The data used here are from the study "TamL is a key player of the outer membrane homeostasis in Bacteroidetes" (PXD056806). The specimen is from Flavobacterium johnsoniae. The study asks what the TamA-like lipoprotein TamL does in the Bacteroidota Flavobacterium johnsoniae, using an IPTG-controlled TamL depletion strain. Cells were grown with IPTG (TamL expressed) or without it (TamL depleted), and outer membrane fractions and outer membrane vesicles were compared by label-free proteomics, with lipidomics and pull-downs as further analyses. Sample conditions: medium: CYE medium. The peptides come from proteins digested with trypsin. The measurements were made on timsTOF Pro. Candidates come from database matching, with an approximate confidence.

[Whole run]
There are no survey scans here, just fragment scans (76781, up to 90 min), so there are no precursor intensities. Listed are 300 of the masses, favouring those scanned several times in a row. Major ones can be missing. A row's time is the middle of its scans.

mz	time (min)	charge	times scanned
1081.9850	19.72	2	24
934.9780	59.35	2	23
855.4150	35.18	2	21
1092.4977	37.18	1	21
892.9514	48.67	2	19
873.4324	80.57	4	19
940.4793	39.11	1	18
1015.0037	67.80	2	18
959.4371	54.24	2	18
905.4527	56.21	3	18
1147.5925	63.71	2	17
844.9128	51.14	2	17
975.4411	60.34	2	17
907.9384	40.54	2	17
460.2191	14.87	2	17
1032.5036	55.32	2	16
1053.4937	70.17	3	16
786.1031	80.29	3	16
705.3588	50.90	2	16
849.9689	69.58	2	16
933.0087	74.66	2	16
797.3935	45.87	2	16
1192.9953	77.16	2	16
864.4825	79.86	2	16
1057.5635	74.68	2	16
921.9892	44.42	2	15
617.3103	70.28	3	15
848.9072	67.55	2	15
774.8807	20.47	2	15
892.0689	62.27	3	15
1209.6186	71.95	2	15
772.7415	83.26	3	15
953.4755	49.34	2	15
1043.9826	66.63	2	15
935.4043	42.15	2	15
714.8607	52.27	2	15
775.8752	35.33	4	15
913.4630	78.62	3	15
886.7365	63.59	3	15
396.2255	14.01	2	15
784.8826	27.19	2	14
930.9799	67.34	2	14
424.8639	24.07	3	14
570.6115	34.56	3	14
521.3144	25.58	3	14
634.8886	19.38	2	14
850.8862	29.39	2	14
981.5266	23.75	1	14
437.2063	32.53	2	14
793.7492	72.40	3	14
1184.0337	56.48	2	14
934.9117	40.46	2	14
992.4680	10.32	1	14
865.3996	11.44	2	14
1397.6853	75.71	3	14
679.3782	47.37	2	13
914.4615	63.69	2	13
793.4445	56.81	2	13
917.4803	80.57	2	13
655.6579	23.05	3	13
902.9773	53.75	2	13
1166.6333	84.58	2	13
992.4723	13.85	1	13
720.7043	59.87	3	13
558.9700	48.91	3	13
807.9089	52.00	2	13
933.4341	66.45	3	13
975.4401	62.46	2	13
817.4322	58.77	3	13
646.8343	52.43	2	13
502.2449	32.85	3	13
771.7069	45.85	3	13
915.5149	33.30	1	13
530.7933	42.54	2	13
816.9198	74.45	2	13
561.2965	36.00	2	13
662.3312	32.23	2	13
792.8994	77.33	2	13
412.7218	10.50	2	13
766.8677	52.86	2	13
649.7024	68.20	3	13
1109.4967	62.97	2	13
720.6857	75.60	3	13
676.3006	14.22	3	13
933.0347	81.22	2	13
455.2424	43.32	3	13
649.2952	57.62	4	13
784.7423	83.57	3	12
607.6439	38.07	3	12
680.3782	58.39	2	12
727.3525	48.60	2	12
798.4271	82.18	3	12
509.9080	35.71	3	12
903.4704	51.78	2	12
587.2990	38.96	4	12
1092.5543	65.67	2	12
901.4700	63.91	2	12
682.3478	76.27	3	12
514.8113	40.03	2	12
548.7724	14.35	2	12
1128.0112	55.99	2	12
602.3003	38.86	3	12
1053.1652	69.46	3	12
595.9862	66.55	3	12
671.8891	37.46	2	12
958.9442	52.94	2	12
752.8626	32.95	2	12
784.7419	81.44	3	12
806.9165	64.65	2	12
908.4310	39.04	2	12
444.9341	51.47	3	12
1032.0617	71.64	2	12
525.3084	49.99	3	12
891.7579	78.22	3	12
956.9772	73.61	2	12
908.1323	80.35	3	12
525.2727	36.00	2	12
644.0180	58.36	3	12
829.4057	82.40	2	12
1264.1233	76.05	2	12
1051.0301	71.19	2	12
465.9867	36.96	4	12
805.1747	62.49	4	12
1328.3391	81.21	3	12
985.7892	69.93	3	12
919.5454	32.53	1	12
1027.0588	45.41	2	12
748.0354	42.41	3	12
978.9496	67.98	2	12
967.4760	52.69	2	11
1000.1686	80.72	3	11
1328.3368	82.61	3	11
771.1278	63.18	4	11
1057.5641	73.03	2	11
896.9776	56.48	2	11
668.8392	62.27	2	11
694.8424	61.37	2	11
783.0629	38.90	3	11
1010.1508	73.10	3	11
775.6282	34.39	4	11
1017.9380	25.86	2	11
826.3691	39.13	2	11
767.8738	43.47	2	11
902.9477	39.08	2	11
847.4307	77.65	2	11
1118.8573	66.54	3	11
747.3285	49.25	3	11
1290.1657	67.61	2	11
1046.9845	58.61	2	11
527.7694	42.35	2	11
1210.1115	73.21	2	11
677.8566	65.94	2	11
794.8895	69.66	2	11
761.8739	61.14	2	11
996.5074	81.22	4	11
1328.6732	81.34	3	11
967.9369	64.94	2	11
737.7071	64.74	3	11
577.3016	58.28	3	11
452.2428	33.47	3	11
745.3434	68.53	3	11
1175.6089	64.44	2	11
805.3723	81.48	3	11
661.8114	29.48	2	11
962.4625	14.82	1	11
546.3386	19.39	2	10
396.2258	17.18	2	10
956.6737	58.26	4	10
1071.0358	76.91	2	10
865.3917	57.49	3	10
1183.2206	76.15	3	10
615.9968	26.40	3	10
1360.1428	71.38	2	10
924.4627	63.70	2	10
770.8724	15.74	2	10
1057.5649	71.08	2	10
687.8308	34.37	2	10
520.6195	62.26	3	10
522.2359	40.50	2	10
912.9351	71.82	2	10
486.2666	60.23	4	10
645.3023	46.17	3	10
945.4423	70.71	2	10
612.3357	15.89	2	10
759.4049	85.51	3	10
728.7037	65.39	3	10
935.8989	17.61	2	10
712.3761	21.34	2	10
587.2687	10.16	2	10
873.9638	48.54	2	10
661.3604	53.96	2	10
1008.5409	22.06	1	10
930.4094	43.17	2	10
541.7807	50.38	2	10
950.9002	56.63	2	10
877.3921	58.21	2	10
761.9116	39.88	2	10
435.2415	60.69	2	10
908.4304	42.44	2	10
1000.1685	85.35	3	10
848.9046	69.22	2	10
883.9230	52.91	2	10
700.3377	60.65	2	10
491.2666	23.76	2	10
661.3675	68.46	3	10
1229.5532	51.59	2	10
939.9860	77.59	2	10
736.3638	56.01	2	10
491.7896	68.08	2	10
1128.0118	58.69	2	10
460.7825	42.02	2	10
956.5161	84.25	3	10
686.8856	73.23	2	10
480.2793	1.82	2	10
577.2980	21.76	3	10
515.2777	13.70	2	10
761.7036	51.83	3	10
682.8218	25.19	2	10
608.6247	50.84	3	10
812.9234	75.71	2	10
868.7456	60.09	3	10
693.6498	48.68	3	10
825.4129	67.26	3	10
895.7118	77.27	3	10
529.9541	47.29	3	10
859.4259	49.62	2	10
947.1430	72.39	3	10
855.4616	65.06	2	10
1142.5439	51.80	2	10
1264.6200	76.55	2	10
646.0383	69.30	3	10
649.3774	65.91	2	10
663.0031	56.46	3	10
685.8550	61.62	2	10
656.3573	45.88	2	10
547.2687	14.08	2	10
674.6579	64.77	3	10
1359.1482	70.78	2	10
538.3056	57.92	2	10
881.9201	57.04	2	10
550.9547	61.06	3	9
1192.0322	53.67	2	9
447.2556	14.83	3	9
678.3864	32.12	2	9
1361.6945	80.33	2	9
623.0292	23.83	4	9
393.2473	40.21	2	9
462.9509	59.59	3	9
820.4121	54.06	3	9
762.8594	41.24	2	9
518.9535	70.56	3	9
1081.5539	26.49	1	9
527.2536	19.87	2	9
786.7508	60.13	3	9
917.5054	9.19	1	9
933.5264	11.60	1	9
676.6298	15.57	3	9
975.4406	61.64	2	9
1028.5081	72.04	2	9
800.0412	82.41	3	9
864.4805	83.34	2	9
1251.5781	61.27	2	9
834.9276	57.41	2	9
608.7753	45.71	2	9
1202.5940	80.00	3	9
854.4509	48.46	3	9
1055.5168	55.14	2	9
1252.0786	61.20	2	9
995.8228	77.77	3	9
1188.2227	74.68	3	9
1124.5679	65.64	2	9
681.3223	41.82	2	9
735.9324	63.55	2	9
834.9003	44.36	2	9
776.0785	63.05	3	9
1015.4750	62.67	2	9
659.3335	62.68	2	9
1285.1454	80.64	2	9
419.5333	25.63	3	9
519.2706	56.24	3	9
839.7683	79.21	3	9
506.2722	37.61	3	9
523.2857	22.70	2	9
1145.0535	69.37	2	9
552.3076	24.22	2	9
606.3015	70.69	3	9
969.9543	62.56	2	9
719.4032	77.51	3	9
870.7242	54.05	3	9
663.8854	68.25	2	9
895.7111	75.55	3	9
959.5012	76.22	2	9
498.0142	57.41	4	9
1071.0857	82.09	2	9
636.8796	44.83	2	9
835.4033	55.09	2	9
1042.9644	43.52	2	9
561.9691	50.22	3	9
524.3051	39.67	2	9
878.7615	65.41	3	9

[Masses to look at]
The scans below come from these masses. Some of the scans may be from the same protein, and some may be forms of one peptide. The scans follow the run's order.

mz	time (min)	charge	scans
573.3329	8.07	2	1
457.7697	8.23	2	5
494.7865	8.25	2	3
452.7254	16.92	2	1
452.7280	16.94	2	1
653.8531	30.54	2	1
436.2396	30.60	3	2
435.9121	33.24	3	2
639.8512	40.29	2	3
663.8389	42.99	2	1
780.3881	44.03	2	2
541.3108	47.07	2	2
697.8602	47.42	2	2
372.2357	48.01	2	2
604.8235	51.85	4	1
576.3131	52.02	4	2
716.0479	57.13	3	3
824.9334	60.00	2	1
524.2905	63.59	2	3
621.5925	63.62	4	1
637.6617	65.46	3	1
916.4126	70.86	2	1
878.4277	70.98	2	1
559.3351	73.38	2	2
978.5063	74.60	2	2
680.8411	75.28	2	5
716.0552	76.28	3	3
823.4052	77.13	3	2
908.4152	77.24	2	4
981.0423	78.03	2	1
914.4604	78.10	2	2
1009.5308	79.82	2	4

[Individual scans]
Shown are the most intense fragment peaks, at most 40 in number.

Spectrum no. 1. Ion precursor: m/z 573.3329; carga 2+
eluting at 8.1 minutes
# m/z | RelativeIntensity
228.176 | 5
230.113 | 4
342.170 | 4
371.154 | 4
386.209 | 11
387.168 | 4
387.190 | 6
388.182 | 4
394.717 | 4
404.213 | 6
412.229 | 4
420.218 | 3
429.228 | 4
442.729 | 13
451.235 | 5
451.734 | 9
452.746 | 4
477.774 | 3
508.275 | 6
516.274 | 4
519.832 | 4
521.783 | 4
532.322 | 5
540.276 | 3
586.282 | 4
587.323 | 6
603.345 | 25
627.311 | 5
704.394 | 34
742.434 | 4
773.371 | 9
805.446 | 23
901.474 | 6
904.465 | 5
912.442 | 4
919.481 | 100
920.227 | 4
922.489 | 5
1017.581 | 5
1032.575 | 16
Fragment annotation: 386.209 (y3-H2O), 387.190 (y3-NH3), 388.182 (internal-NTTA), 394.717 (y7-NH3²⁺), 404.213 (y3), 451.235 (y8-H2O²⁺), 451.734 (y8-NH3²⁺), 508.275 (y9-NH3²⁺), 603.345 (y5), 704.394 (y6), 742.434 (b7), 805.446 (y7), 901.474 (y8-H2O), 919.481 (y8), 1032.575 (y9)
Best match: LINTTAKQEK, 99%
Protein: Septal ring factor EnvC, activator of murein hydrolases AmiA and AmiB (SAMN05444388_101879, A0A1M5HIX9)

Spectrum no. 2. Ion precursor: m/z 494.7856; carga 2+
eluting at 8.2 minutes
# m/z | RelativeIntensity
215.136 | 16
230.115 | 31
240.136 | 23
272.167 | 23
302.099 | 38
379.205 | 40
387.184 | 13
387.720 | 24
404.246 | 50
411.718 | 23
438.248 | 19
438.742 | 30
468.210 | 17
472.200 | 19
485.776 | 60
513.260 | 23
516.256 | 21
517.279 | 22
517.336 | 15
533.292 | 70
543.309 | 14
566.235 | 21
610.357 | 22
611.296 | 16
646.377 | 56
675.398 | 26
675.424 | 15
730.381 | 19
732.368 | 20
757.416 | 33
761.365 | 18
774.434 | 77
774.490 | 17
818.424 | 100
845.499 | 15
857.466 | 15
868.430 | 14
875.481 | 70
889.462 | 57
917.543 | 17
Fragment annotation: 215.136 (b2), 379.205 (y6-NH3²⁺), 387.184 (internal-EKE), 387.720 (y6²⁺), 404.246 (y3), 438.248 (y7²⁺), 485.776 (precursor-H2O²⁺), 533.292 (y4), 646.377 (y5), 774.434 (y6), 857.466 (y7-H2O), 875.481 (y7)
Best match: LTQIEKEK, 85%
Protein: Uncharacterized protein (SAMN05444388_101917, A0A1M5HM32)

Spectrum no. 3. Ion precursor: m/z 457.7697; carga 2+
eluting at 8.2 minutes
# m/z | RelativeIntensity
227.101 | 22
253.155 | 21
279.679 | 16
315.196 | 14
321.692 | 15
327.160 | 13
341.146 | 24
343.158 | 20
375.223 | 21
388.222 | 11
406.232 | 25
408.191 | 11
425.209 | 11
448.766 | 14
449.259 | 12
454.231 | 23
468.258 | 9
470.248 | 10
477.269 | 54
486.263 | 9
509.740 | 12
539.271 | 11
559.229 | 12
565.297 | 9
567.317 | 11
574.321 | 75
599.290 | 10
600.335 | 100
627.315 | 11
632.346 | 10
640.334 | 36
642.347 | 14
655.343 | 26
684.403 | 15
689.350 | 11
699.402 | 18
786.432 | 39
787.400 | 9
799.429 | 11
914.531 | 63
Fragment annotation: 341.146 (internal-PQD), 375.223 (y3), 448.766 (precursor-H2O²⁺), 449.259 (precursor-NH3²⁺), 454.231 (internal-PQDI), 600.335 (y5), 655.343 (b6), 699.402 (y6), 786.432 (y7), 914.531 (precursor)
Best match: KSVPQDIK, 99%
Protein: Uncharacterized protein (SAMN05444388_101917, A0A1M5HM32)
Probable second peptide in the scan: NKKDVVDPATGTK, 3+, precursor 458.25. Ions: 477.269 (y5), 486.263 (b4), 574.321 (y6), 684.403 (b6), 689.350 (y7), 799.429 (b7)

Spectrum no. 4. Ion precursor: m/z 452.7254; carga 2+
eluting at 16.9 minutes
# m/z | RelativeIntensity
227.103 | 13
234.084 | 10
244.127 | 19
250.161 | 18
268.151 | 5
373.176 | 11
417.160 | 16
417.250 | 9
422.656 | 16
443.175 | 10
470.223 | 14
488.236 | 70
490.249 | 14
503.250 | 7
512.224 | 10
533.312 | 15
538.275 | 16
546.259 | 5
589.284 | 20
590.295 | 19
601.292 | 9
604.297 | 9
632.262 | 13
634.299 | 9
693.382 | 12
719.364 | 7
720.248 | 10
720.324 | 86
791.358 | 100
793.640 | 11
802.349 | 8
Fragment annotation: 227.103 (internal-PE), 244.127 (y2-H2O), 373.176 (y3-H2O), 443.175 (internal-TPED), 470.223 (y4-H2O), 488.236 (y4), 589.284 (y5), 720.324 (y6), 791.358 (y7)
Best match: IAMTPEDK, 99%
Protein: Septal ring factor EnvC, activator of murein hydrolases AmiA and AmiB (SAMN05444388_101879, A0A1M5HIX9)

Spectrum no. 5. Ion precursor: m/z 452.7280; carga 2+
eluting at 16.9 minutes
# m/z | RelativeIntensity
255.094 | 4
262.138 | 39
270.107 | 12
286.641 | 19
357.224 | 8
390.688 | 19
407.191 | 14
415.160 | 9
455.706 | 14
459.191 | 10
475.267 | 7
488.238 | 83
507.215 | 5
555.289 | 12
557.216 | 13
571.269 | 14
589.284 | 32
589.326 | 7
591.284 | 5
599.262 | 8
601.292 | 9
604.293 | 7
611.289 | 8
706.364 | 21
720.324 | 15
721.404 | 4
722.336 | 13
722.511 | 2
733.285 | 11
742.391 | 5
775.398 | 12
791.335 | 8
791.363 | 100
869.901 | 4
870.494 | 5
Same precursor as scan 4 and at about the same time. Shared peaks include scan 4's y4, y5, y6 and y7.
Fragment annotation: 262.138 (y2), 459.191 (internal-MTPE), 488.238 (y4), 571.269 (y5-H2O), 589.284 (y5), 720.324 (y6), 791.363 (y7)
Best match: IAMTPEDK, 99%
Protein: Septal ring factor EnvC, activator of murein hydrolases AmiA and AmiB (SAMN05444388_101879, A0A1M5HIX9)

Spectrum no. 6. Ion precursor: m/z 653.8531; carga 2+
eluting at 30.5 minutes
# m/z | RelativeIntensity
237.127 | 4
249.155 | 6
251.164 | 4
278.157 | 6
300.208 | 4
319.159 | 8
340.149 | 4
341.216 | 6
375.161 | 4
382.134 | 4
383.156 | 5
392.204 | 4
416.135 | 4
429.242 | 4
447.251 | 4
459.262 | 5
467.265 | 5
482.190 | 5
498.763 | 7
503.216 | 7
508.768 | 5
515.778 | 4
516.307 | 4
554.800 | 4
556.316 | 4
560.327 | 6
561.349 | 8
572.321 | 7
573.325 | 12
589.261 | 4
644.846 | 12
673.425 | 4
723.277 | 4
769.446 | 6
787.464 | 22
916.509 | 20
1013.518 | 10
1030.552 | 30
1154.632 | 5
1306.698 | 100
Fragment annotation: 249.155 (a2), 319.159 (y3), 341.216 (internal-NLI), 429.242 (y4-H2O), 447.251 (y4), 503.216 (b4-NH3), 515.778 (y9²⁺), 572.321 (y10²⁺), 644.846 (precursor-H2O²⁺), 673.425 (y6), 769.446 (y7-H2O), 787.464 (y7), 916.509 (y8), 1013.518 (y9-NH3), 1030.552 (y9), 1306.698 (precursor)
Best match: YINENLIKGDK, 99%
Protein: Aminopeptidase N (Fjoh_1551, A5FJN6)

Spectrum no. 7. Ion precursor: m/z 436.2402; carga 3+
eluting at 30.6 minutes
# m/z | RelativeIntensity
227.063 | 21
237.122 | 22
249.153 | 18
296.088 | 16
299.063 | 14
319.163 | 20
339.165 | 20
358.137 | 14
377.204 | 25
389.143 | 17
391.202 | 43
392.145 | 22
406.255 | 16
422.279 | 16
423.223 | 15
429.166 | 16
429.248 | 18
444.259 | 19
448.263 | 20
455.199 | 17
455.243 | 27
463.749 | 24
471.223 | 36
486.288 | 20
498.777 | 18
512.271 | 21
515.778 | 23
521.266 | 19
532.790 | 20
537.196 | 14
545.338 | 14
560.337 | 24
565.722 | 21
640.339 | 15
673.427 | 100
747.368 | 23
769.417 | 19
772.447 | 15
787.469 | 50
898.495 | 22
The same neutral mass as scan 6, in a different charge state and at about the same time. The peaks in common include scan 6's y3, y6, y7 and y9²⁺.
Fragment annotation: 319.163 (y3), 358.137 (internal-NEN), 391.202 (b3), 429.248 (y4-H2O), 471.223 (internal-INEN), 515.778 (y9²⁺), 560.337 (y5), 673.427 (y6), 747.368 (b6), 787.469 (y7), 898.495 (y8-H2O)
Best match: YINENLIKGDK, 99%
Protein: Aminopeptidase N (Fjoh_1551, A5FJN6)

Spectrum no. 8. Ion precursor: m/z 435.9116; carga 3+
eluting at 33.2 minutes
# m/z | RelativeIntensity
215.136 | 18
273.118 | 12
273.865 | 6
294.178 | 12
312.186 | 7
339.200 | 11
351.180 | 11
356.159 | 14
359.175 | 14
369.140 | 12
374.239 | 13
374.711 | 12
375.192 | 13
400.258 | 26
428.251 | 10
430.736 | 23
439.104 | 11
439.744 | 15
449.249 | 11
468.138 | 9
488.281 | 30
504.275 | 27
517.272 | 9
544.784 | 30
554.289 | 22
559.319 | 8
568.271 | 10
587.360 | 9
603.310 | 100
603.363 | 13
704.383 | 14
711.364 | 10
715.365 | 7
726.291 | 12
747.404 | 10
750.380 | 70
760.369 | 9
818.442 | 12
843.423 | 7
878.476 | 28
Fragment annotation: 400.258 (a4), 428.251 (b4), 430.736 (y7-H2O²⁺), 439.744 (y7²⁺), 488.281 (y4), 603.310 (y5), 750.380 (y6), 818.442 (b7), 878.476 (y7)
Best match: AKDIKFDIEAR, 99%
Protein: Chaperonin GroEL (groEL, A5FIV1)

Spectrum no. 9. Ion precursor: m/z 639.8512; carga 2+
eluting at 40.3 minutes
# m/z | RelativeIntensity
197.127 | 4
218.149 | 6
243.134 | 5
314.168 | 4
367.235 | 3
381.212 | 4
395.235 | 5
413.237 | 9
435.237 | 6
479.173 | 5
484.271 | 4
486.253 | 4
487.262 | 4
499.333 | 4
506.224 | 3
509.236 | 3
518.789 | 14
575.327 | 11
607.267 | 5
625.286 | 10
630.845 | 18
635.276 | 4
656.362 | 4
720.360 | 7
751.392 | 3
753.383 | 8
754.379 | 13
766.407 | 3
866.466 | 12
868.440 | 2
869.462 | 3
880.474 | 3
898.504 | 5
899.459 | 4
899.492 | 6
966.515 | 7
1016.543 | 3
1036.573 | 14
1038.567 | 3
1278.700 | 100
Fragment annotation: 218.149 (y2), 243.134 (b2), 314.168 (b3), 381.212 (y3), 395.235 (b4-H2O), 413.237 (b4), 486.253 (internal-LKED), 518.789 (y9²⁺), 575.327 (y10²⁺), 607.267 (y5-H2O), 625.286 (y5), 630.845 (precursor-H2O²⁺), 753.383 (y6), 866.466 (y7), 880.474 (b8-H2O), 898.504 (b8), 1036.573 (y9), 1278.700 (precursor)
Best match: ELAVLKEDYAK, 99%
Protein: Septal ring factor EnvC, activator of murein hydrolases AmiA and AmiB (SAMN05444388_101879, A0A1M5HIX9)

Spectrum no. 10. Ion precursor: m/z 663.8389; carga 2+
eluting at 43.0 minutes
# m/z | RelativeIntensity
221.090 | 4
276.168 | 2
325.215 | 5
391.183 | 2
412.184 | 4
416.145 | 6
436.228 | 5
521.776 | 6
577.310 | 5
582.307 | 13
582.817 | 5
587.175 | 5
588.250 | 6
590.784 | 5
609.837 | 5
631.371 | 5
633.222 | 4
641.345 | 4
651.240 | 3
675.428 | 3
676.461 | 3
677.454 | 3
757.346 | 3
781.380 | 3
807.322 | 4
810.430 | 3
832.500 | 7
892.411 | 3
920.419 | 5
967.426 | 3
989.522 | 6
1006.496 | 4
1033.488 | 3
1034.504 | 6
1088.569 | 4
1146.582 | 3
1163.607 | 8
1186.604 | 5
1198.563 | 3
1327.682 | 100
Fragment annotation: 221.090 (b2), 276.168 (y2-H2O), 582.307 (y10²⁺), 590.784 (b10²⁺), 633.222 (b6-H2O), 676.461 (y5), 807.322 (b7), 892.411 (a8), 920.419 (b8), 1033.488 (b9), 1088.569 (y9-H2O), 1146.582 (y10-NH3), 1163.607 (y10)
Best match: YGEEGDRLIFK, 99%
Protein: Histidine--tRNA ligase (hisS, A5F9R5)

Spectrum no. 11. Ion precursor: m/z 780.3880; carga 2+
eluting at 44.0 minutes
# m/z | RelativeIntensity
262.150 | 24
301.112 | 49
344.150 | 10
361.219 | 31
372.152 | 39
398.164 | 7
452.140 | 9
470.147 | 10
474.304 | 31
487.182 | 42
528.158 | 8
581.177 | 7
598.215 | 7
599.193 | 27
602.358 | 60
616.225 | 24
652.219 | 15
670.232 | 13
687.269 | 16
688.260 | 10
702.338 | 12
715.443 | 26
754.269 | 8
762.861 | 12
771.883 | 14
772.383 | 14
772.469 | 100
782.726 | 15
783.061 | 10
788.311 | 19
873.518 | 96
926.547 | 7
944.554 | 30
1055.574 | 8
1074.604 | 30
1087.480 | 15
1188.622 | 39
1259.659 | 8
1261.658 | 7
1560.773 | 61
Fragment annotation: 262.150 (y2), 301.112 (b3), 361.219 (y3), 372.152 (b4), 470.147 (b5-NH3), 474.304 (y4), 487.182 (b5), 598.215 (b6-H2O), 599.193 (b6-NH3), 602.358 (y5), 616.225 (b6), 670.232 (b7-NH3), 687.269 (b7), 715.443 (y6), 771.883 (precursor-NH3²⁺), 772.383 (precursor-NH3²⁺ isotope), 772.469 (y7), 788.311 (b8), 873.518 (y8), 926.547 (y9-H2O), 944.554 (y9), 1055.574 (y10-H2O), 1188.622 (y11), 1259.659 (y12)
Best match: ADNADEATGIQIVSR, 99%
Protein: Chaperonin GroEL (groEL, A5FIV1)

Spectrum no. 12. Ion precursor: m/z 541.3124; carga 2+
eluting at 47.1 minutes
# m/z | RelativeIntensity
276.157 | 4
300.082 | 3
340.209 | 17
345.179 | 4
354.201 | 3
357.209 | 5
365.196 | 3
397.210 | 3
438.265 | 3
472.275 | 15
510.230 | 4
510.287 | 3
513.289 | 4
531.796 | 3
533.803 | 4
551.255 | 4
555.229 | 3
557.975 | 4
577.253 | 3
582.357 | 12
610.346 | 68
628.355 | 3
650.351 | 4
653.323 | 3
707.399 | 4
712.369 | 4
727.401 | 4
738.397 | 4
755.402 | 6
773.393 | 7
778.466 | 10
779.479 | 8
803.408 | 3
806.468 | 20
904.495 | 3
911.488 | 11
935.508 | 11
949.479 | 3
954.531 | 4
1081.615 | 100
Fragment annotation: 276.157 (y2), 354.201 (b6²⁺), 357.209 (y3-H2O), 472.275 (y4), 610.346 (b5), 707.399 (b6), 755.402 (y6), 778.466 (a7), 806.468 (b7), 935.508 (b8), 1081.615 (precursor)
Best match: GRLPWPVEK, 98%
Protein: Septal ring factor EnvC, activator of murein hydrolases AmiA and AmiB (SAMN05444388_101879, A0A1M5HIX9)

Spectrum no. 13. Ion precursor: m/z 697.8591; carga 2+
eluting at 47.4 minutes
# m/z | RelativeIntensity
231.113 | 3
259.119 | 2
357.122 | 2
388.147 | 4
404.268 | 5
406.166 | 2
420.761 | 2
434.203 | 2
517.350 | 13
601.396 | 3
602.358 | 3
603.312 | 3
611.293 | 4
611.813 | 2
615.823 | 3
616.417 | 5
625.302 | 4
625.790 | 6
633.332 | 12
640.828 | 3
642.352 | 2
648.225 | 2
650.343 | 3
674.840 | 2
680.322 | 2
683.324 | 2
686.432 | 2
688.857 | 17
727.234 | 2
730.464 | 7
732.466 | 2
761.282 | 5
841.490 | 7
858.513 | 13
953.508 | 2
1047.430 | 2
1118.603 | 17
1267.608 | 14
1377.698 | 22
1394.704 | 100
Fragment annotation: 388.147 (b3-H2O), 404.268 (y3), 406.166 (b3), 420.761 (y7-H2O²⁺), 517.350 (y4), 616.417 (y5), 633.332 (y10²⁺), 648.225 (b5-NH3), 688.857 (precursor-H2O²⁺), 730.464 (y6), 761.282 (b6-H2O), 841.490 (y7-NH3), 858.513 (y7), 1118.603 (y9)
Best match: EFEMQNVITRK, 99%
Protein: Aminopeptidase N (Fjoh_1551, A5FJN6)

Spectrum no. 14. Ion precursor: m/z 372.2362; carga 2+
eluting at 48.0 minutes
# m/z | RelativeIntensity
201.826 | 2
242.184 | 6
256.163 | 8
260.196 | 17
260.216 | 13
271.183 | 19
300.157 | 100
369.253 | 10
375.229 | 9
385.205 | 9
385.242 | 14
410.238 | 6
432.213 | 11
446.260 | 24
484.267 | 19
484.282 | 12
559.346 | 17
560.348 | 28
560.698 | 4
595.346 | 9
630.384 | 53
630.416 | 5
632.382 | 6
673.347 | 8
Fragment annotation: 260.196 (y2), 300.157 (internal-LAD), 369.253 (b4), 375.229 (y3), 446.260 (y4), 484.282 (b5), 559.346 (y5), 630.384 (y6)
Best match: LALADLK, 90%
Protein: Chaperonin GroEL (groEL, A5FIV1)

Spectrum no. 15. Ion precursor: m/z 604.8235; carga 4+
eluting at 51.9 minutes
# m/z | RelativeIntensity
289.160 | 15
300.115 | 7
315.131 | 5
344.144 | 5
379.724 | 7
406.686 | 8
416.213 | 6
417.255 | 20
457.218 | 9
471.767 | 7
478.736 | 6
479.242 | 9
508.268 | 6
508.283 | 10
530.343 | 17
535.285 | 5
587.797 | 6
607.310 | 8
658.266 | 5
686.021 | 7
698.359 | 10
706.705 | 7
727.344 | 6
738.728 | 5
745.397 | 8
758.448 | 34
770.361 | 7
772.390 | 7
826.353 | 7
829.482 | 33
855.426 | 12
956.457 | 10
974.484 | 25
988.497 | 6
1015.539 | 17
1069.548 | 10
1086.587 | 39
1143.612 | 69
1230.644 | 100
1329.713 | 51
Fragment annotation: 289.160 (y2), 315.131 (internal-GAGE), 379.724 (y6²⁺), 417.255 (y3), 478.736 (b9-H2O²⁺), 508.283 (y9²⁺), 530.343 (y4), 535.285 (b10-H2O²⁺), 607.310 (y12-NH3²⁺), 758.448 (y6), 772.390 (b7), 829.482 (y7), 855.426 (b8-H2O), 956.457 (b9-H2O), 974.484 (b9), 1015.539 (y9), 1069.548 (b10-H2O), 1086.587 (y10), 1143.612 (y11), 1230.644 (y12), 1329.713 (y13)
Best match: VSIDKDNTTIVSGAGEADIIKNR, 99%
Protein: Chaperonin GroEL (groEL, A5FIV1)

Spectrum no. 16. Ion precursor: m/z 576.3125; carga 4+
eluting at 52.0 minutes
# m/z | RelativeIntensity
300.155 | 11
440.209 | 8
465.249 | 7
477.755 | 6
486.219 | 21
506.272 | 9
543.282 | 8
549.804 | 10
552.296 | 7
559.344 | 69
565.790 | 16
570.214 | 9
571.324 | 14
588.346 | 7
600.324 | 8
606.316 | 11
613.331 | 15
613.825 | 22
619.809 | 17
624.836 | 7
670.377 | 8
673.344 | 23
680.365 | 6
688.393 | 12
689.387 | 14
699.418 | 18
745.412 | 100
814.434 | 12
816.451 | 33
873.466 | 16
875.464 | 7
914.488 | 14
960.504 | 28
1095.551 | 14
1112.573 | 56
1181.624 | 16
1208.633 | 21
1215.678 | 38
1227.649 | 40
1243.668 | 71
Fragment annotation: 300.155 (internal-ADI), 506.272 (b9-H2O²⁺), 559.344 (y5), 565.790 (b10²⁺), 571.324 (b5), 613.331 (b11-H2O²⁺), 613.825 (b11-NH3²⁺), 670.377 (y6-H2O), 688.393 (y6), 699.418 (b6), 745.412 (y7), 814.434 (b7), 816.451 (y8), 873.466 (y9), 960.504 (y10), 1112.573 (b10-H2O), 1215.678 (a11), 1243.668 (b11)
Best match: RVSIDKDNTTIVSGAGEADIIK, 99%
Protein: Chaperonin GroEL (groEL, A5FIV1)

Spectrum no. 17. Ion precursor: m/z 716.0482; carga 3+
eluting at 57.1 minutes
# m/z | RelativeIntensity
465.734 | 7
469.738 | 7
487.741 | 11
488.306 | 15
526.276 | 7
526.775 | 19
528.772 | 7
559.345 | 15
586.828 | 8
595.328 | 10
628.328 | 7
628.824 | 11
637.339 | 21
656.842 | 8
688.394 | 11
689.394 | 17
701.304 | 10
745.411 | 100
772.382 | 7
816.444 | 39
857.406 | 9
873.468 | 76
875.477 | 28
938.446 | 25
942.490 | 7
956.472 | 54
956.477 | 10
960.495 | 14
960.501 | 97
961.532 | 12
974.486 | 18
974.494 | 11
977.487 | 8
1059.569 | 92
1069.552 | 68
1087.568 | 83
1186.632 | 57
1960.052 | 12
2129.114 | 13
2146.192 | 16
Relative to scan 16, this peptide measures about 156.10 Da lighter. Shared peaks include that scan's y5, y6, y7, y8, y9 and y10. Moved by the same mass, divided by the ion's charge: that scan's b10²⁺ to 487.741 (b9²⁺ here), b11 to 1087.568 (b10 here).
Fragment annotation: 487.741 (b9²⁺), 488.306 (y4), 559.345 (y5), 586.828 (y12²⁺), 628.328 (b12-H2O²⁺), 628.824 (b12-NH3²⁺), 637.339 (b12²⁺), 656.842 (b13-H2O²⁺), 688.394 (y6), 745.411 (y7), 772.382 (b7), 816.444 (y8), 873.468 (y9), 942.490 (y10-H2O), 956.472 (b9-H2O), 960.501 (y10), 974.486 (b9), 1059.569 (y11), 1069.552 (b10-H2O), 1087.568 (b10), 1186.632 (b11), 1960.052 (y19)
Best match: VSIDKDNTTIVSGAGEADIIK, 99%
Protein: Chaperonin GroEL (groEL, A5FIV1)

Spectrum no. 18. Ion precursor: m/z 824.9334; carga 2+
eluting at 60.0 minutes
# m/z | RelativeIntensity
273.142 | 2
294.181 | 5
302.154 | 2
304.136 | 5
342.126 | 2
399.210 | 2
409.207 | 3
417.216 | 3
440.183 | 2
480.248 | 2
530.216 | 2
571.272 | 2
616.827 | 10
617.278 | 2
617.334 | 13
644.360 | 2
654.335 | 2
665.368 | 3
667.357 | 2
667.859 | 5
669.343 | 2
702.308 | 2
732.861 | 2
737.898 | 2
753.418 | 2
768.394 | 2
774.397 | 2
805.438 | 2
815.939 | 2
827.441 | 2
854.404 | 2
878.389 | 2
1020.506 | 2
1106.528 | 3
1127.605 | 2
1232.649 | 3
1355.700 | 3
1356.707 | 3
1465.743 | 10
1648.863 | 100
Fragment annotation: 294.181 (y2), 399.210 (b4-H2O), 409.207 (y3), 417.216 (b4), 480.248 (y4), 616.827 (y11²⁺), 617.334 (y11²⁺ isotope), 667.357 (y12²⁺), 669.343 (b13-H2O²⁺), 732.861 (y13²⁺), 768.394 (y14²⁺), 815.939 (precursor-H2O²⁺), 1232.649 (y11), 1355.700 (b13), 1356.707 (b13 isotope), 1648.863 (precursor)
Best match: IAMTPEDKVLAADFK, 99%
Protein: Septal ring factor EnvC, activator of murein hydrolases AmiA and AmiB (SAMN05444388_101879, A0A1M5HIX9)

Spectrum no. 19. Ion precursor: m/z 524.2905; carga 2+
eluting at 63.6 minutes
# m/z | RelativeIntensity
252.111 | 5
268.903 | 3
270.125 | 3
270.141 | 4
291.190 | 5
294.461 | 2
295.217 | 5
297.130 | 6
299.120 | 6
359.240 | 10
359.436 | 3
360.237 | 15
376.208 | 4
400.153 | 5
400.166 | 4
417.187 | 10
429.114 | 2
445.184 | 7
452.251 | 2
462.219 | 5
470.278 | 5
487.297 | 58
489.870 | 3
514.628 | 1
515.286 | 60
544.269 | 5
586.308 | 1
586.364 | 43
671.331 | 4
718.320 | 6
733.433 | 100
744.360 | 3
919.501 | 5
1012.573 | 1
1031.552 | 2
Fragment annotation: 297.130 (b2-H2O), 359.240 (y3), 445.184 (b3-NH3), 462.219 (b3), 470.278 (y4-NH3), 487.297 (y4), 515.286 (precursor-H2O²⁺), 586.364 (y5), 671.331 (b5-H2O), 733.433 (y6), 919.501 (y7)
Best match: QWFVQAIR, 99%
Protein: Aminopeptidase N (Fjoh_1551, A5FJN6)

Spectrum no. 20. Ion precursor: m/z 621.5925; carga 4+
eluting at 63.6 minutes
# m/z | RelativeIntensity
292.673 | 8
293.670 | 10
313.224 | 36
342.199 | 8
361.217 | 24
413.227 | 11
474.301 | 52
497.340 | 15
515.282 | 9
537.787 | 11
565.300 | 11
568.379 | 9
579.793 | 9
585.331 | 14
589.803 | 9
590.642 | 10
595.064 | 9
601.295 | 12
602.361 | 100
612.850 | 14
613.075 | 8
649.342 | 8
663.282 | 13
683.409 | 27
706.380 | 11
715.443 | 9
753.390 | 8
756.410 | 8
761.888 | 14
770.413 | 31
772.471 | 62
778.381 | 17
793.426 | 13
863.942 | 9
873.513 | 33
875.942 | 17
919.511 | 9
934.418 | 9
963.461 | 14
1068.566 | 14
Compared with scan 11, this peptide measures about 923.58 Da heavier. The peaks in common include that scan's y3, y4, y5, y6, y7 and y8.
Fragment annotation: 313.224 (b3), 361.217 (y3), 474.301 (y4), 497.340 (b5), 568.379 (b6), 585.331 (y5-NH3), 602.361 (y5), 612.850 (b12²⁺), 683.409 (b7), 715.443 (y6), 761.888 (b15-NH3²⁺), 770.413 (b15²⁺), 772.471 (y7), 873.513 (y8), 875.942 (b18-H2O²⁺)
Best match: AKLALADLKADNADEATGIQIVSR, 99%
Protein: Chaperonin GroEL (groEL, A5FIV1)

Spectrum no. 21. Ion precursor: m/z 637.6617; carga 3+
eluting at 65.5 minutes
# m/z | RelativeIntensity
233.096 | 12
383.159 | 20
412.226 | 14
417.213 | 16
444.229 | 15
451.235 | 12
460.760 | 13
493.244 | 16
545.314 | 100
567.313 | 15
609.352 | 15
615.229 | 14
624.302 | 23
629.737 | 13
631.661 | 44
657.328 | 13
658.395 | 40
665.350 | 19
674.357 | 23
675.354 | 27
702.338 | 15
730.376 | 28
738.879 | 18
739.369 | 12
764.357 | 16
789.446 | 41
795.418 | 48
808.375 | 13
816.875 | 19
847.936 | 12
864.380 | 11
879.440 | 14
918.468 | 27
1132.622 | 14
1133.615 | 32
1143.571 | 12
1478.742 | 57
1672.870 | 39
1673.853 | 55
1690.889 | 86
Fragment annotation: 417.213 (b4-H2O), 451.235 (y8-NH3²⁺), 545.314 (y5), 631.661 (precursor-H2O³⁺), 658.395 (y6), 665.350 (y12-H2O²⁺), 674.357 (y12²⁺), 730.376 (y13-NH3²⁺), 738.879 (y13²⁺), 789.446 (y7), 795.418 (y14²⁺), 918.468 (y8), 1132.622 (y10), 1672.870 (y15-H2O), 1673.853 (y15-NH3), 1690.889 (y15)
Best match: GYTLENTTIEMLGNAKR, 99%
Protein: Chaperonin GroEL (groEL, A5FIV1)

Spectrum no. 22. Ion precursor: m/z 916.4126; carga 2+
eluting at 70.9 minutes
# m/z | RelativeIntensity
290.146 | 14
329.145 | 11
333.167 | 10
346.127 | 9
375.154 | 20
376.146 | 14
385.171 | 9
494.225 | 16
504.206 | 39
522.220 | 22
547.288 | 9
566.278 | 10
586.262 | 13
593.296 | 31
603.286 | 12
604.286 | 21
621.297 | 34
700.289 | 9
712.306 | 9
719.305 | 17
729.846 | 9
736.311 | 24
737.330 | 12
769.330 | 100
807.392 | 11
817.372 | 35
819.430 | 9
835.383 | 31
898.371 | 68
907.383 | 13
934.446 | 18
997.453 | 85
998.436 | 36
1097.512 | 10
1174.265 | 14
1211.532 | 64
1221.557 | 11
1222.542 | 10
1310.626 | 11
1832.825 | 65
Fragment annotation: 290.146 (y2), 375.154 (b4), 494.225 (a5), 504.206 (b5-H2O), 522.220 (b5), 593.296 (a6), 603.286 (b6-H2O), 621.297 (b6), 712.306 (y5), 736.311 (b7), 769.330 (y6), 807.392 (a8), 817.372 (b8-H2O), 835.383 (b8), 898.371 (y7), 934.446 (b9), 997.453 (y8), 1211.532 (y10), 1310.626 (y11)
Best match: GTDTFVDVVEGM(ox)QFDR, 99%
Protein: Chaperonin GroEL (groEL, A5FIV1)

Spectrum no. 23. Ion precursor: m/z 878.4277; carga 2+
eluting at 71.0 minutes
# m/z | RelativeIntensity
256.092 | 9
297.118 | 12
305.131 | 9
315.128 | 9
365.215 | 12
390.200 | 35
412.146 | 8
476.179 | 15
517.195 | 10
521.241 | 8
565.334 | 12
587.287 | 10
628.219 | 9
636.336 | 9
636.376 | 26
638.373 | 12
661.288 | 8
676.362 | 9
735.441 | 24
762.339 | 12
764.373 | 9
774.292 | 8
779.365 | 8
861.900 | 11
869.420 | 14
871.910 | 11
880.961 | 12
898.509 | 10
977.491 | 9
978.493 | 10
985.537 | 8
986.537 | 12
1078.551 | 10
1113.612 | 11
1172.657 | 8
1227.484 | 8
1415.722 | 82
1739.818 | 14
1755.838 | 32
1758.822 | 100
Fragment annotation: -
Best match: none found

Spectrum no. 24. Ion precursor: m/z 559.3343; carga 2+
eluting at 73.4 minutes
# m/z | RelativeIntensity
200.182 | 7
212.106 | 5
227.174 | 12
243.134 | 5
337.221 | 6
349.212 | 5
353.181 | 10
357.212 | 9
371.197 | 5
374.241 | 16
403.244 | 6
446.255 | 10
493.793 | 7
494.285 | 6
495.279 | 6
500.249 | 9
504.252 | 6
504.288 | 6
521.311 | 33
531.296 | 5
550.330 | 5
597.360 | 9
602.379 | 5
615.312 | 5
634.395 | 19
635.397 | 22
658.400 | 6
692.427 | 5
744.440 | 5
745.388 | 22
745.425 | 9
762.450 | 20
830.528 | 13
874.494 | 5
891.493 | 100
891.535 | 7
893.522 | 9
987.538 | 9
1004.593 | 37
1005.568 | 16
Fragment annotation: 227.174 (b2), 243.134 (internal-LE), 353.181 (internal-LEQ-H2O), 357.212 (y3-NH3), 371.197 (internal-LEQ), 374.241 (y3), 446.255 (y7²⁺), 493.793 (y8-H2O²⁺), 494.285 (y8-NH3²⁺), 504.288 (y4-NH3), 521.311 (y4), 550.330 (precursor-H2O²⁺), 597.360 (b5), 634.395 (y5), 744.440 (b6), 745.425 (y6-NH3), 762.450 (y6), 891.493 (y7), 987.538 (y8-NH3), 1004.593 (y8)
Best match: ILEQIFNIK, 99%
Protein: Uncharacterized protein (SAMN05444388_101917, A0A1M5HM32)

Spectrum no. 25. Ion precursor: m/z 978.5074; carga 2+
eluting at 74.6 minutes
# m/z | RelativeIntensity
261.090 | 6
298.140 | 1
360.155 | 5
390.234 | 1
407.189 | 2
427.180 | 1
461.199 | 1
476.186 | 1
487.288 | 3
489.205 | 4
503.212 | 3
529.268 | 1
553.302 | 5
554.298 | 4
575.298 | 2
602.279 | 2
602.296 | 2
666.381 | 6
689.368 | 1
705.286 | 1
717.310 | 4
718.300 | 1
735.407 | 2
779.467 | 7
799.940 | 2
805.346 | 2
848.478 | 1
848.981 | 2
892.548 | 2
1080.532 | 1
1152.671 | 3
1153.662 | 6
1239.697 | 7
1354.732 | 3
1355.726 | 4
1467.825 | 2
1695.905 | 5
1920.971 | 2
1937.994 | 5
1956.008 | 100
Fragment annotation: 261.090 (b2), 360.155 (b3), 390.234 (y3), 407.189 (internal-YDK), 487.288 (internal-PYIL), 489.205 (b4), 553.302 (y4), 602.279 (b5), 666.381 (y5), 717.310 (b6), 779.467 (y6), 848.478 (y14²⁺), 848.981 (y14²⁺ isotope), 892.548 (y7), 1152.671 (y9), 1239.697 (y10), 1354.732 (y11), 1355.726 (y11 isotope), 1467.825 (y12), 1695.905 (y14), 1956.008 (precursor)
Best match: MEVELDSPYILLYDKK, 99%
Protein: Chaperonin GroEL (groEL, A5FIV1)

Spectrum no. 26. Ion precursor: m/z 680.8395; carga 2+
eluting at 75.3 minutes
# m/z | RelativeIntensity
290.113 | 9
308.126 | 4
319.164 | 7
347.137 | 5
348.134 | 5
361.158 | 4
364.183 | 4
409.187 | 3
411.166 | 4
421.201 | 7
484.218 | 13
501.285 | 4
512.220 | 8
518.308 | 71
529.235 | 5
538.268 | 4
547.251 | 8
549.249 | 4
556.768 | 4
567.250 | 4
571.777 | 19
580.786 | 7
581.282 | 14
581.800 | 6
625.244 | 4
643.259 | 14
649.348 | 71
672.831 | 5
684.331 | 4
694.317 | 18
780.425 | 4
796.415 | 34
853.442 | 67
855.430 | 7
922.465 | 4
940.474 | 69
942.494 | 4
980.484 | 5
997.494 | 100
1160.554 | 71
Fragment annotation: 290.113 (internal-YGS-H2O), 308.126 (internal-YGS), 364.183 (b3), 421.201 (b4), 501.285 (y4-NH3), 518.308 (y4), 547.251 (b6-H2O), 571.777 (y10-H2O²⁺), 580.786 (y10²⁺), 649.348 (y5), 694.317 (b7-H2O), 796.415 (y6), 853.442 (y7), 922.465 (y8-H2O), 940.474 (y8), 980.484 (y9-NH3), 997.494 (y9), 1160.554 (y10)
Best match: SLYGSGFMPFVR, 99%
Protein: Alpha-ketoglutarate decarboxylase (SAMN05444388_101693, A0A1M5H4P3)

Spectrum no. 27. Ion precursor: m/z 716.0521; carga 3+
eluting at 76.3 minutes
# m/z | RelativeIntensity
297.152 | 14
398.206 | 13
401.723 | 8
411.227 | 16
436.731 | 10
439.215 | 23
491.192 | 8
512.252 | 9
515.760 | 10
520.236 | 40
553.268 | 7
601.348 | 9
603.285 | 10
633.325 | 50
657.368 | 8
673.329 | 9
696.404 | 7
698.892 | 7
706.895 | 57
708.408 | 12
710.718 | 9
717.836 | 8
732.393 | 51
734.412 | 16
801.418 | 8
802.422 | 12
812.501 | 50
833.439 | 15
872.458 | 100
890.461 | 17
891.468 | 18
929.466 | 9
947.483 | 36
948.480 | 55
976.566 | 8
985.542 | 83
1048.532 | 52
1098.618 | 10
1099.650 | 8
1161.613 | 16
Fragment annotation: 436.731 (b8²⁺), 515.760 (y10-H2O²⁺), 520.236 (y4), 633.325 (y5), 657.368 (b13²⁺), 732.393 (y6), 801.418 (b7), 833.439 (y7), 872.458 (b8), 890.461 (y8), 891.468 (y8 isotope), 929.466 (y9-H2O), 947.483 (y9), 985.542 (b9), 1048.532 (y10), 1098.618 (b10), 1161.613 (y11)
Best match: KAMLEDIAILTGGTVISEER, 99%
Protein: Chaperonin GroEL (groEL, A5FIV1)

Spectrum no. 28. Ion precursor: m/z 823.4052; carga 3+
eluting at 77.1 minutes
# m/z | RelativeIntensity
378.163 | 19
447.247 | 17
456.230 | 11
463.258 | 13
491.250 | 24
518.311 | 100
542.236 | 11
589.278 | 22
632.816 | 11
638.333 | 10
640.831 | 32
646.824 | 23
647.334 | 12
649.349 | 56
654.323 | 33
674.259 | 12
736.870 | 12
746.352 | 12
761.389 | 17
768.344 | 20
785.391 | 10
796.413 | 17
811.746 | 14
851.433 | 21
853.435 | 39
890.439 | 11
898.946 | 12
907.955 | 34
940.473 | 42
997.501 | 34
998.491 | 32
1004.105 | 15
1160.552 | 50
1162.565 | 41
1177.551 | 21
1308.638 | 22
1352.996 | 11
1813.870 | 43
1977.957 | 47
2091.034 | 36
Against scan 26, the neutral mass is about 1107.53 Da heavier. Recurring here: scan 26's y4, y5, y6, y7, y8, y9 and y10.
Fragment annotation: 378.163 (b3), 463.258 (a4), 491.250 (b4), 518.311 (y4), 589.278 (b10-H2O²⁺), 649.349 (y5), 654.323 (b5), 768.344 (b6), 796.413 (y6), 853.435 (y7), 898.946 (y16-H2O²⁺), 907.955 (y16²⁺), 940.473 (y8), 997.501 (y9), 1160.552 (y10), 1177.551 (b10-H2O), 1308.638 (b11), 1977.957 (y17), 2091.034 (y18)
Best match: YDVLYNPDKSLYGSGFMPFVR, 99%
Protein: Alpha-ketoglutarate decarboxylase (SAMN05444388_101693, A0A1M5H4P3)

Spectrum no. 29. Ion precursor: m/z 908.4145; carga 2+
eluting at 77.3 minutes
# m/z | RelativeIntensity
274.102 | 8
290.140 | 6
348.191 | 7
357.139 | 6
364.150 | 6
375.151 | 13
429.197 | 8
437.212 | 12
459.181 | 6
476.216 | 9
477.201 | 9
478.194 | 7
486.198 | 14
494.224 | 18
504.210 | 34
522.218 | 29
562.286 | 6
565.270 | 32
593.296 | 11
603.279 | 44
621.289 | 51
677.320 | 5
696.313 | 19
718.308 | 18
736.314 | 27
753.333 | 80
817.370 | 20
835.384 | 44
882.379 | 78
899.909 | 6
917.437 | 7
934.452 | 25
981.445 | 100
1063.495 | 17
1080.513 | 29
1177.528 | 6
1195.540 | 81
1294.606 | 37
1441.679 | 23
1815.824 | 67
Compared with scan 22, the neutral mass is about 16.00 Da lighter. Shared peaks include scan 22's b4, b5, b6, b7, b8 and b9. Moved by the same mass: that scan's y5 to 696.313, y6 to 753.333, y7 to 882.379, y8 to 981.445, y10 to 1195.540.
Fragment annotation: 274.102 (b3), 348.191 (internal-TFV), 357.139 (b4-H2O), 364.150 (internal-DTF), 375.151 (b4), 437.212 (y3), 494.224 (a5), 504.210 (b5-H2O), 522.218 (b5), 565.270 (y4), 593.296 (a6), 603.279 (b6-H2O), 621.289 (b6), 696.313 (y5), 718.308 (b7-H2O), 736.314 (b7), 753.333 (y6), 817.370 (b8-H2O), 835.384 (b8), 882.379 (y7), 934.452 (b9), 981.445 (y8), 1063.495 (b10), 1080.513 (y9), 1177.528 (y10-H2O), 1195.540 (y10), 1294.606 (y11), 1441.679 (y12), 1815.824 (precursor)
Best match: GTDTFVDVVEGMQFDR, 99%
Protein: Chaperonin GroEL (groEL, A5FIV1)

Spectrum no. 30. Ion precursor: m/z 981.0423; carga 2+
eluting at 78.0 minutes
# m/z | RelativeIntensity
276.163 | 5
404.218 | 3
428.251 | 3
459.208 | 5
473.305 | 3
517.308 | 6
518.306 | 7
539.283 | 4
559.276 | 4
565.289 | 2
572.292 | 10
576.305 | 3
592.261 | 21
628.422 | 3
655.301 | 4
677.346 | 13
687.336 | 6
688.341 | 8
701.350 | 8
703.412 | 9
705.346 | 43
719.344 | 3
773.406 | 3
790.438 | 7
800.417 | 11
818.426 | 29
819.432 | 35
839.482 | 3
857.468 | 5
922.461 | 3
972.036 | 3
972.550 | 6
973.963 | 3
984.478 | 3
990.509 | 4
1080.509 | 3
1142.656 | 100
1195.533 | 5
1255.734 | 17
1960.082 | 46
Fragment annotation: 404.218 (y3), 517.308 (y4), 592.261 (b5), 687.336 (b6-H2O), 705.346 (b6), 800.417 (y8-NH3), 972.036 (precursor-H2O²⁺)
Best match: HPDLELQLVVAASALLDR(cit), 35%
Protein: UDP-N-acetyl-D-glucosamine 2-epimerase, UDP-hydrolysing (BKM63_02900, A0A1J7BX02), if the peptide is right

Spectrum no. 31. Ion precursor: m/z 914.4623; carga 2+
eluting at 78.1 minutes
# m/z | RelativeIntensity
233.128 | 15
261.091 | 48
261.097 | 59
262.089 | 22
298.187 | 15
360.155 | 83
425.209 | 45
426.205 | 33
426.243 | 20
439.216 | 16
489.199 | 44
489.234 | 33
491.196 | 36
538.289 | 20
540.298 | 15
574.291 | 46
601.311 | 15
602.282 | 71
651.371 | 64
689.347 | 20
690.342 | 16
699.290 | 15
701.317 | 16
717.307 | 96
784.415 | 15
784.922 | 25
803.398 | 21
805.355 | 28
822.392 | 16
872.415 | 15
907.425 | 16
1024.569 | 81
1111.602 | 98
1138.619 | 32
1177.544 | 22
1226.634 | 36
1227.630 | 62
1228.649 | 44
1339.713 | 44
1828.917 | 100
Relative to scan 25, the neutral mass is about 128.09 Da lighter. The peaks in common include that scan's b2, b3, b4, b5 and b6. Shifted by that mass: that scan's y4 to 425.209 (y3 here), y5 to 538.289 (y4 here), y6 to 651.371 (y5 here), y9 to 1024.569 (y8 here), y10 to 1111.602 (y9 here).
Fragment annotation: 261.091 (b2), 360.155 (b3), 425.209 (y3), 489.199 (b4), 538.289 (y4), 574.291 (a5), 602.282 (b5), 651.371 (y5), 699.290 (b6-H2O), 717.307 (b6), 784.415 (y13²⁺), 784.922 (y13²⁺ isotope), 1024.569 (y8), 1111.602 (y9), 1177.544 (b10), 1226.634 (y10), 1339.713 (y11)
Best match: MEVELDSPYILLYDK, 99%
Protein: Chaperonin GroEL (groEL, A5FIV1)

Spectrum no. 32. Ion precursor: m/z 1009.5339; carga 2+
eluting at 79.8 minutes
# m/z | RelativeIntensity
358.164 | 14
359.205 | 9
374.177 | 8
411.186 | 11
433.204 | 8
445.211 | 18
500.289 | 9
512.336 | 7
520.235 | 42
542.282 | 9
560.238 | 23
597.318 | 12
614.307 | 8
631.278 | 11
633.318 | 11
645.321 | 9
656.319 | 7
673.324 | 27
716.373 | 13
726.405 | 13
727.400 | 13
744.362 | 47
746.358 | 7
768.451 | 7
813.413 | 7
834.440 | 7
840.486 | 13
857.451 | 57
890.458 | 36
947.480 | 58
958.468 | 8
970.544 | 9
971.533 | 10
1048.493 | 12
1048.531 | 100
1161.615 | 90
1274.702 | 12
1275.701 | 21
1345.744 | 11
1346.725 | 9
Compared with scan 27, this peptide measures about 128.08 Da lighter. Recurring here: scan 27's y4, y5, y8, y9, y10 and y11. Moved by the same mass: scan 27's b7 to 673.324 (b6 here), b8 to 744.362 (b7 here), b9 to 857.451 (b8 here), b10 to 970.544 (b9 here).
Fragment annotation: 358.164 (internal-LED), 374.177 (internal-MLE), 433.204 (y3), 445.211 (b4), 520.235 (y4), 560.238 (b5), 633.318 (y5), 673.324 (b6), 744.362 (b7), 857.451 (b8), 890.458 (y8), 947.480 (y9), 970.544 (b9), 1048.531 (y10), 1161.615 (y11), 1274.702 (y12), 1345.744 (y13)
Best match: AMLEDIAILTGGTVISEER, 99%
Protein: Chaperonin GroEL (groEL, A5FIV1)

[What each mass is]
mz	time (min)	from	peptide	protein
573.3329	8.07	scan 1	LINTTAKQEK	Septal ring factor EnvC, activator of murein hydrolases AmiA and AmiB (A0A1M5HIX9)
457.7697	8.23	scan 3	KSVPQDIK	Uncharacterized protein (A0A1M5HM32)
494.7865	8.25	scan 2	LTQIEKEK	Uncharacterized protein (A0A1M5HM32)
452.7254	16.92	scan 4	IAMTPEDK	Septal ring factor EnvC, activator of murein hydrolases AmiA and AmiB (A0A1M5HIX9)
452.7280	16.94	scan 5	IAMTPEDK	Septal ring factor EnvC, activator of murein hydrolases AmiA and AmiB (A0A1M5HIX9)
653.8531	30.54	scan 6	YINENLIKGDK	Aminopeptidase N (A5FJN6)
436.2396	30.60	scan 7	YINENLIKGDK	Aminopeptidase N (A5FJN6)
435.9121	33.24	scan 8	AKDIKFDIEAR	groEL
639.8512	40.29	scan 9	ELAVLKEDYAK	Septal ring factor EnvC, activator of murein hydrolases AmiA and AmiB (A0A1M5HIX9)
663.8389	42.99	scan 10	YGEEGDRLIFK	hisS
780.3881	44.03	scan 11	ADNADEATGIQIVSR	groEL
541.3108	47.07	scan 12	GRLPWPVEK	Septal ring factor EnvC, activator of murein hydrolases AmiA and AmiB (A0A1M5HIX9)
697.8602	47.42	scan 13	EFEMQNVITRK	Aminopeptidase N (A5FJN6)
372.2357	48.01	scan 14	LALADLK	groEL
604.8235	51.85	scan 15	VSIDKDNTTIVSGAGEADIIKNR	groEL
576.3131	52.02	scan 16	RVSIDKDNTTIVSGAGEADIIK	groEL
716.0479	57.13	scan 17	VSIDKDNTTIVSGAGEADIIK	groEL
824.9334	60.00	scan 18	IAMTPEDKVLAADFK	Septal ring factor EnvC, activator of murein hydrolases AmiA and AmiB (A0A1M5HIX9)
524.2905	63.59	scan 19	QWFVQAIR	Aminopeptidase N (A5FJN6)
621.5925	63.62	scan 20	AKLALADLKADNADEATGIQIVSR	groEL
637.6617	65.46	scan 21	GYTLENTTIEMLGNAKR	groEL
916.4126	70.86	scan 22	GTDTFVDVVEGM(ox)QFDR	groEL
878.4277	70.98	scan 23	unknown	-
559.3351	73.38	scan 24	ILEQIFNIK	Uncharacterized protein (A0A1M5HM32)
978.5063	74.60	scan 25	MEVELDSPYILLYDKK	groEL
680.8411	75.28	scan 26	SLYGSGFMPFVR	Alpha-ketoglutarate decarboxylase (A0A1M5H4P3)
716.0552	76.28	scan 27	KAMLEDIAILTGGTVISEER	groEL
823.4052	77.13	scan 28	YDVLYNPDKSLYGSGFMPFVR	Alpha-ketoglutarate decarboxylase (A0A1M5H4P3)
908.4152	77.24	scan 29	GTDTFVDVVEGMQFDR	groEL
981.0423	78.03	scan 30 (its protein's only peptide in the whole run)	HPDLELQLVVAASALLDR(cit) (only a guess)	UDP-N-acetyl-D-glucosamine 2-epimerase, UDP-hydrolysing (A0A1J7BX02), if the peptide is right (rests on one peptide)
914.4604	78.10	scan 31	MEVELDSPYILLYDK	groEL
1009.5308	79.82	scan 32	AMLEDIAILTGGTVISEER	groEL

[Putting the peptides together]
- Scans 1, 4, 5, 9, 12 and 18: 5 peptides of Septal ring factor EnvC, activator of murein hydrolases AmiA and AmiB (SAMN05444388_101879, A0A1M5HIX9). These scans cover residues 72-81, 100-110, 270-284 and 288-296 of its 417 residues.
- Scans 2, 3 and 24: 3 peptides of Uncharacterized protein (SAMN05444388_101917, A0A1M5HM32). These scans cover residues 177-184, 506-513 and 551-559 of its 559 residues.
- Scans 6, 7, 13 and 19: 3 peptides of Aminopeptidase N (Fjoh_1551, A5FJN6). These scans cover residues 352-362, 441-451 and 544-551 of its 615 residues.
- Scans 8, 11, 14, 15, 16, 17, 20, 21, 22, 25, 27, 29, 31 and 32: 13 peptides of Chaperonin GroEL (groEL, A5FIV1). These scans cover residues 2-12, 182-197, 211-226, 286-345 and 422-445 of its 543 residues.
- Scans 26 and 28: 2 peptides of Alpha-ketoglutarate decarboxylase (SAMN05444388_101693, A0A1M5H4P3). These scans cover residues 160-180 of its 183 residues.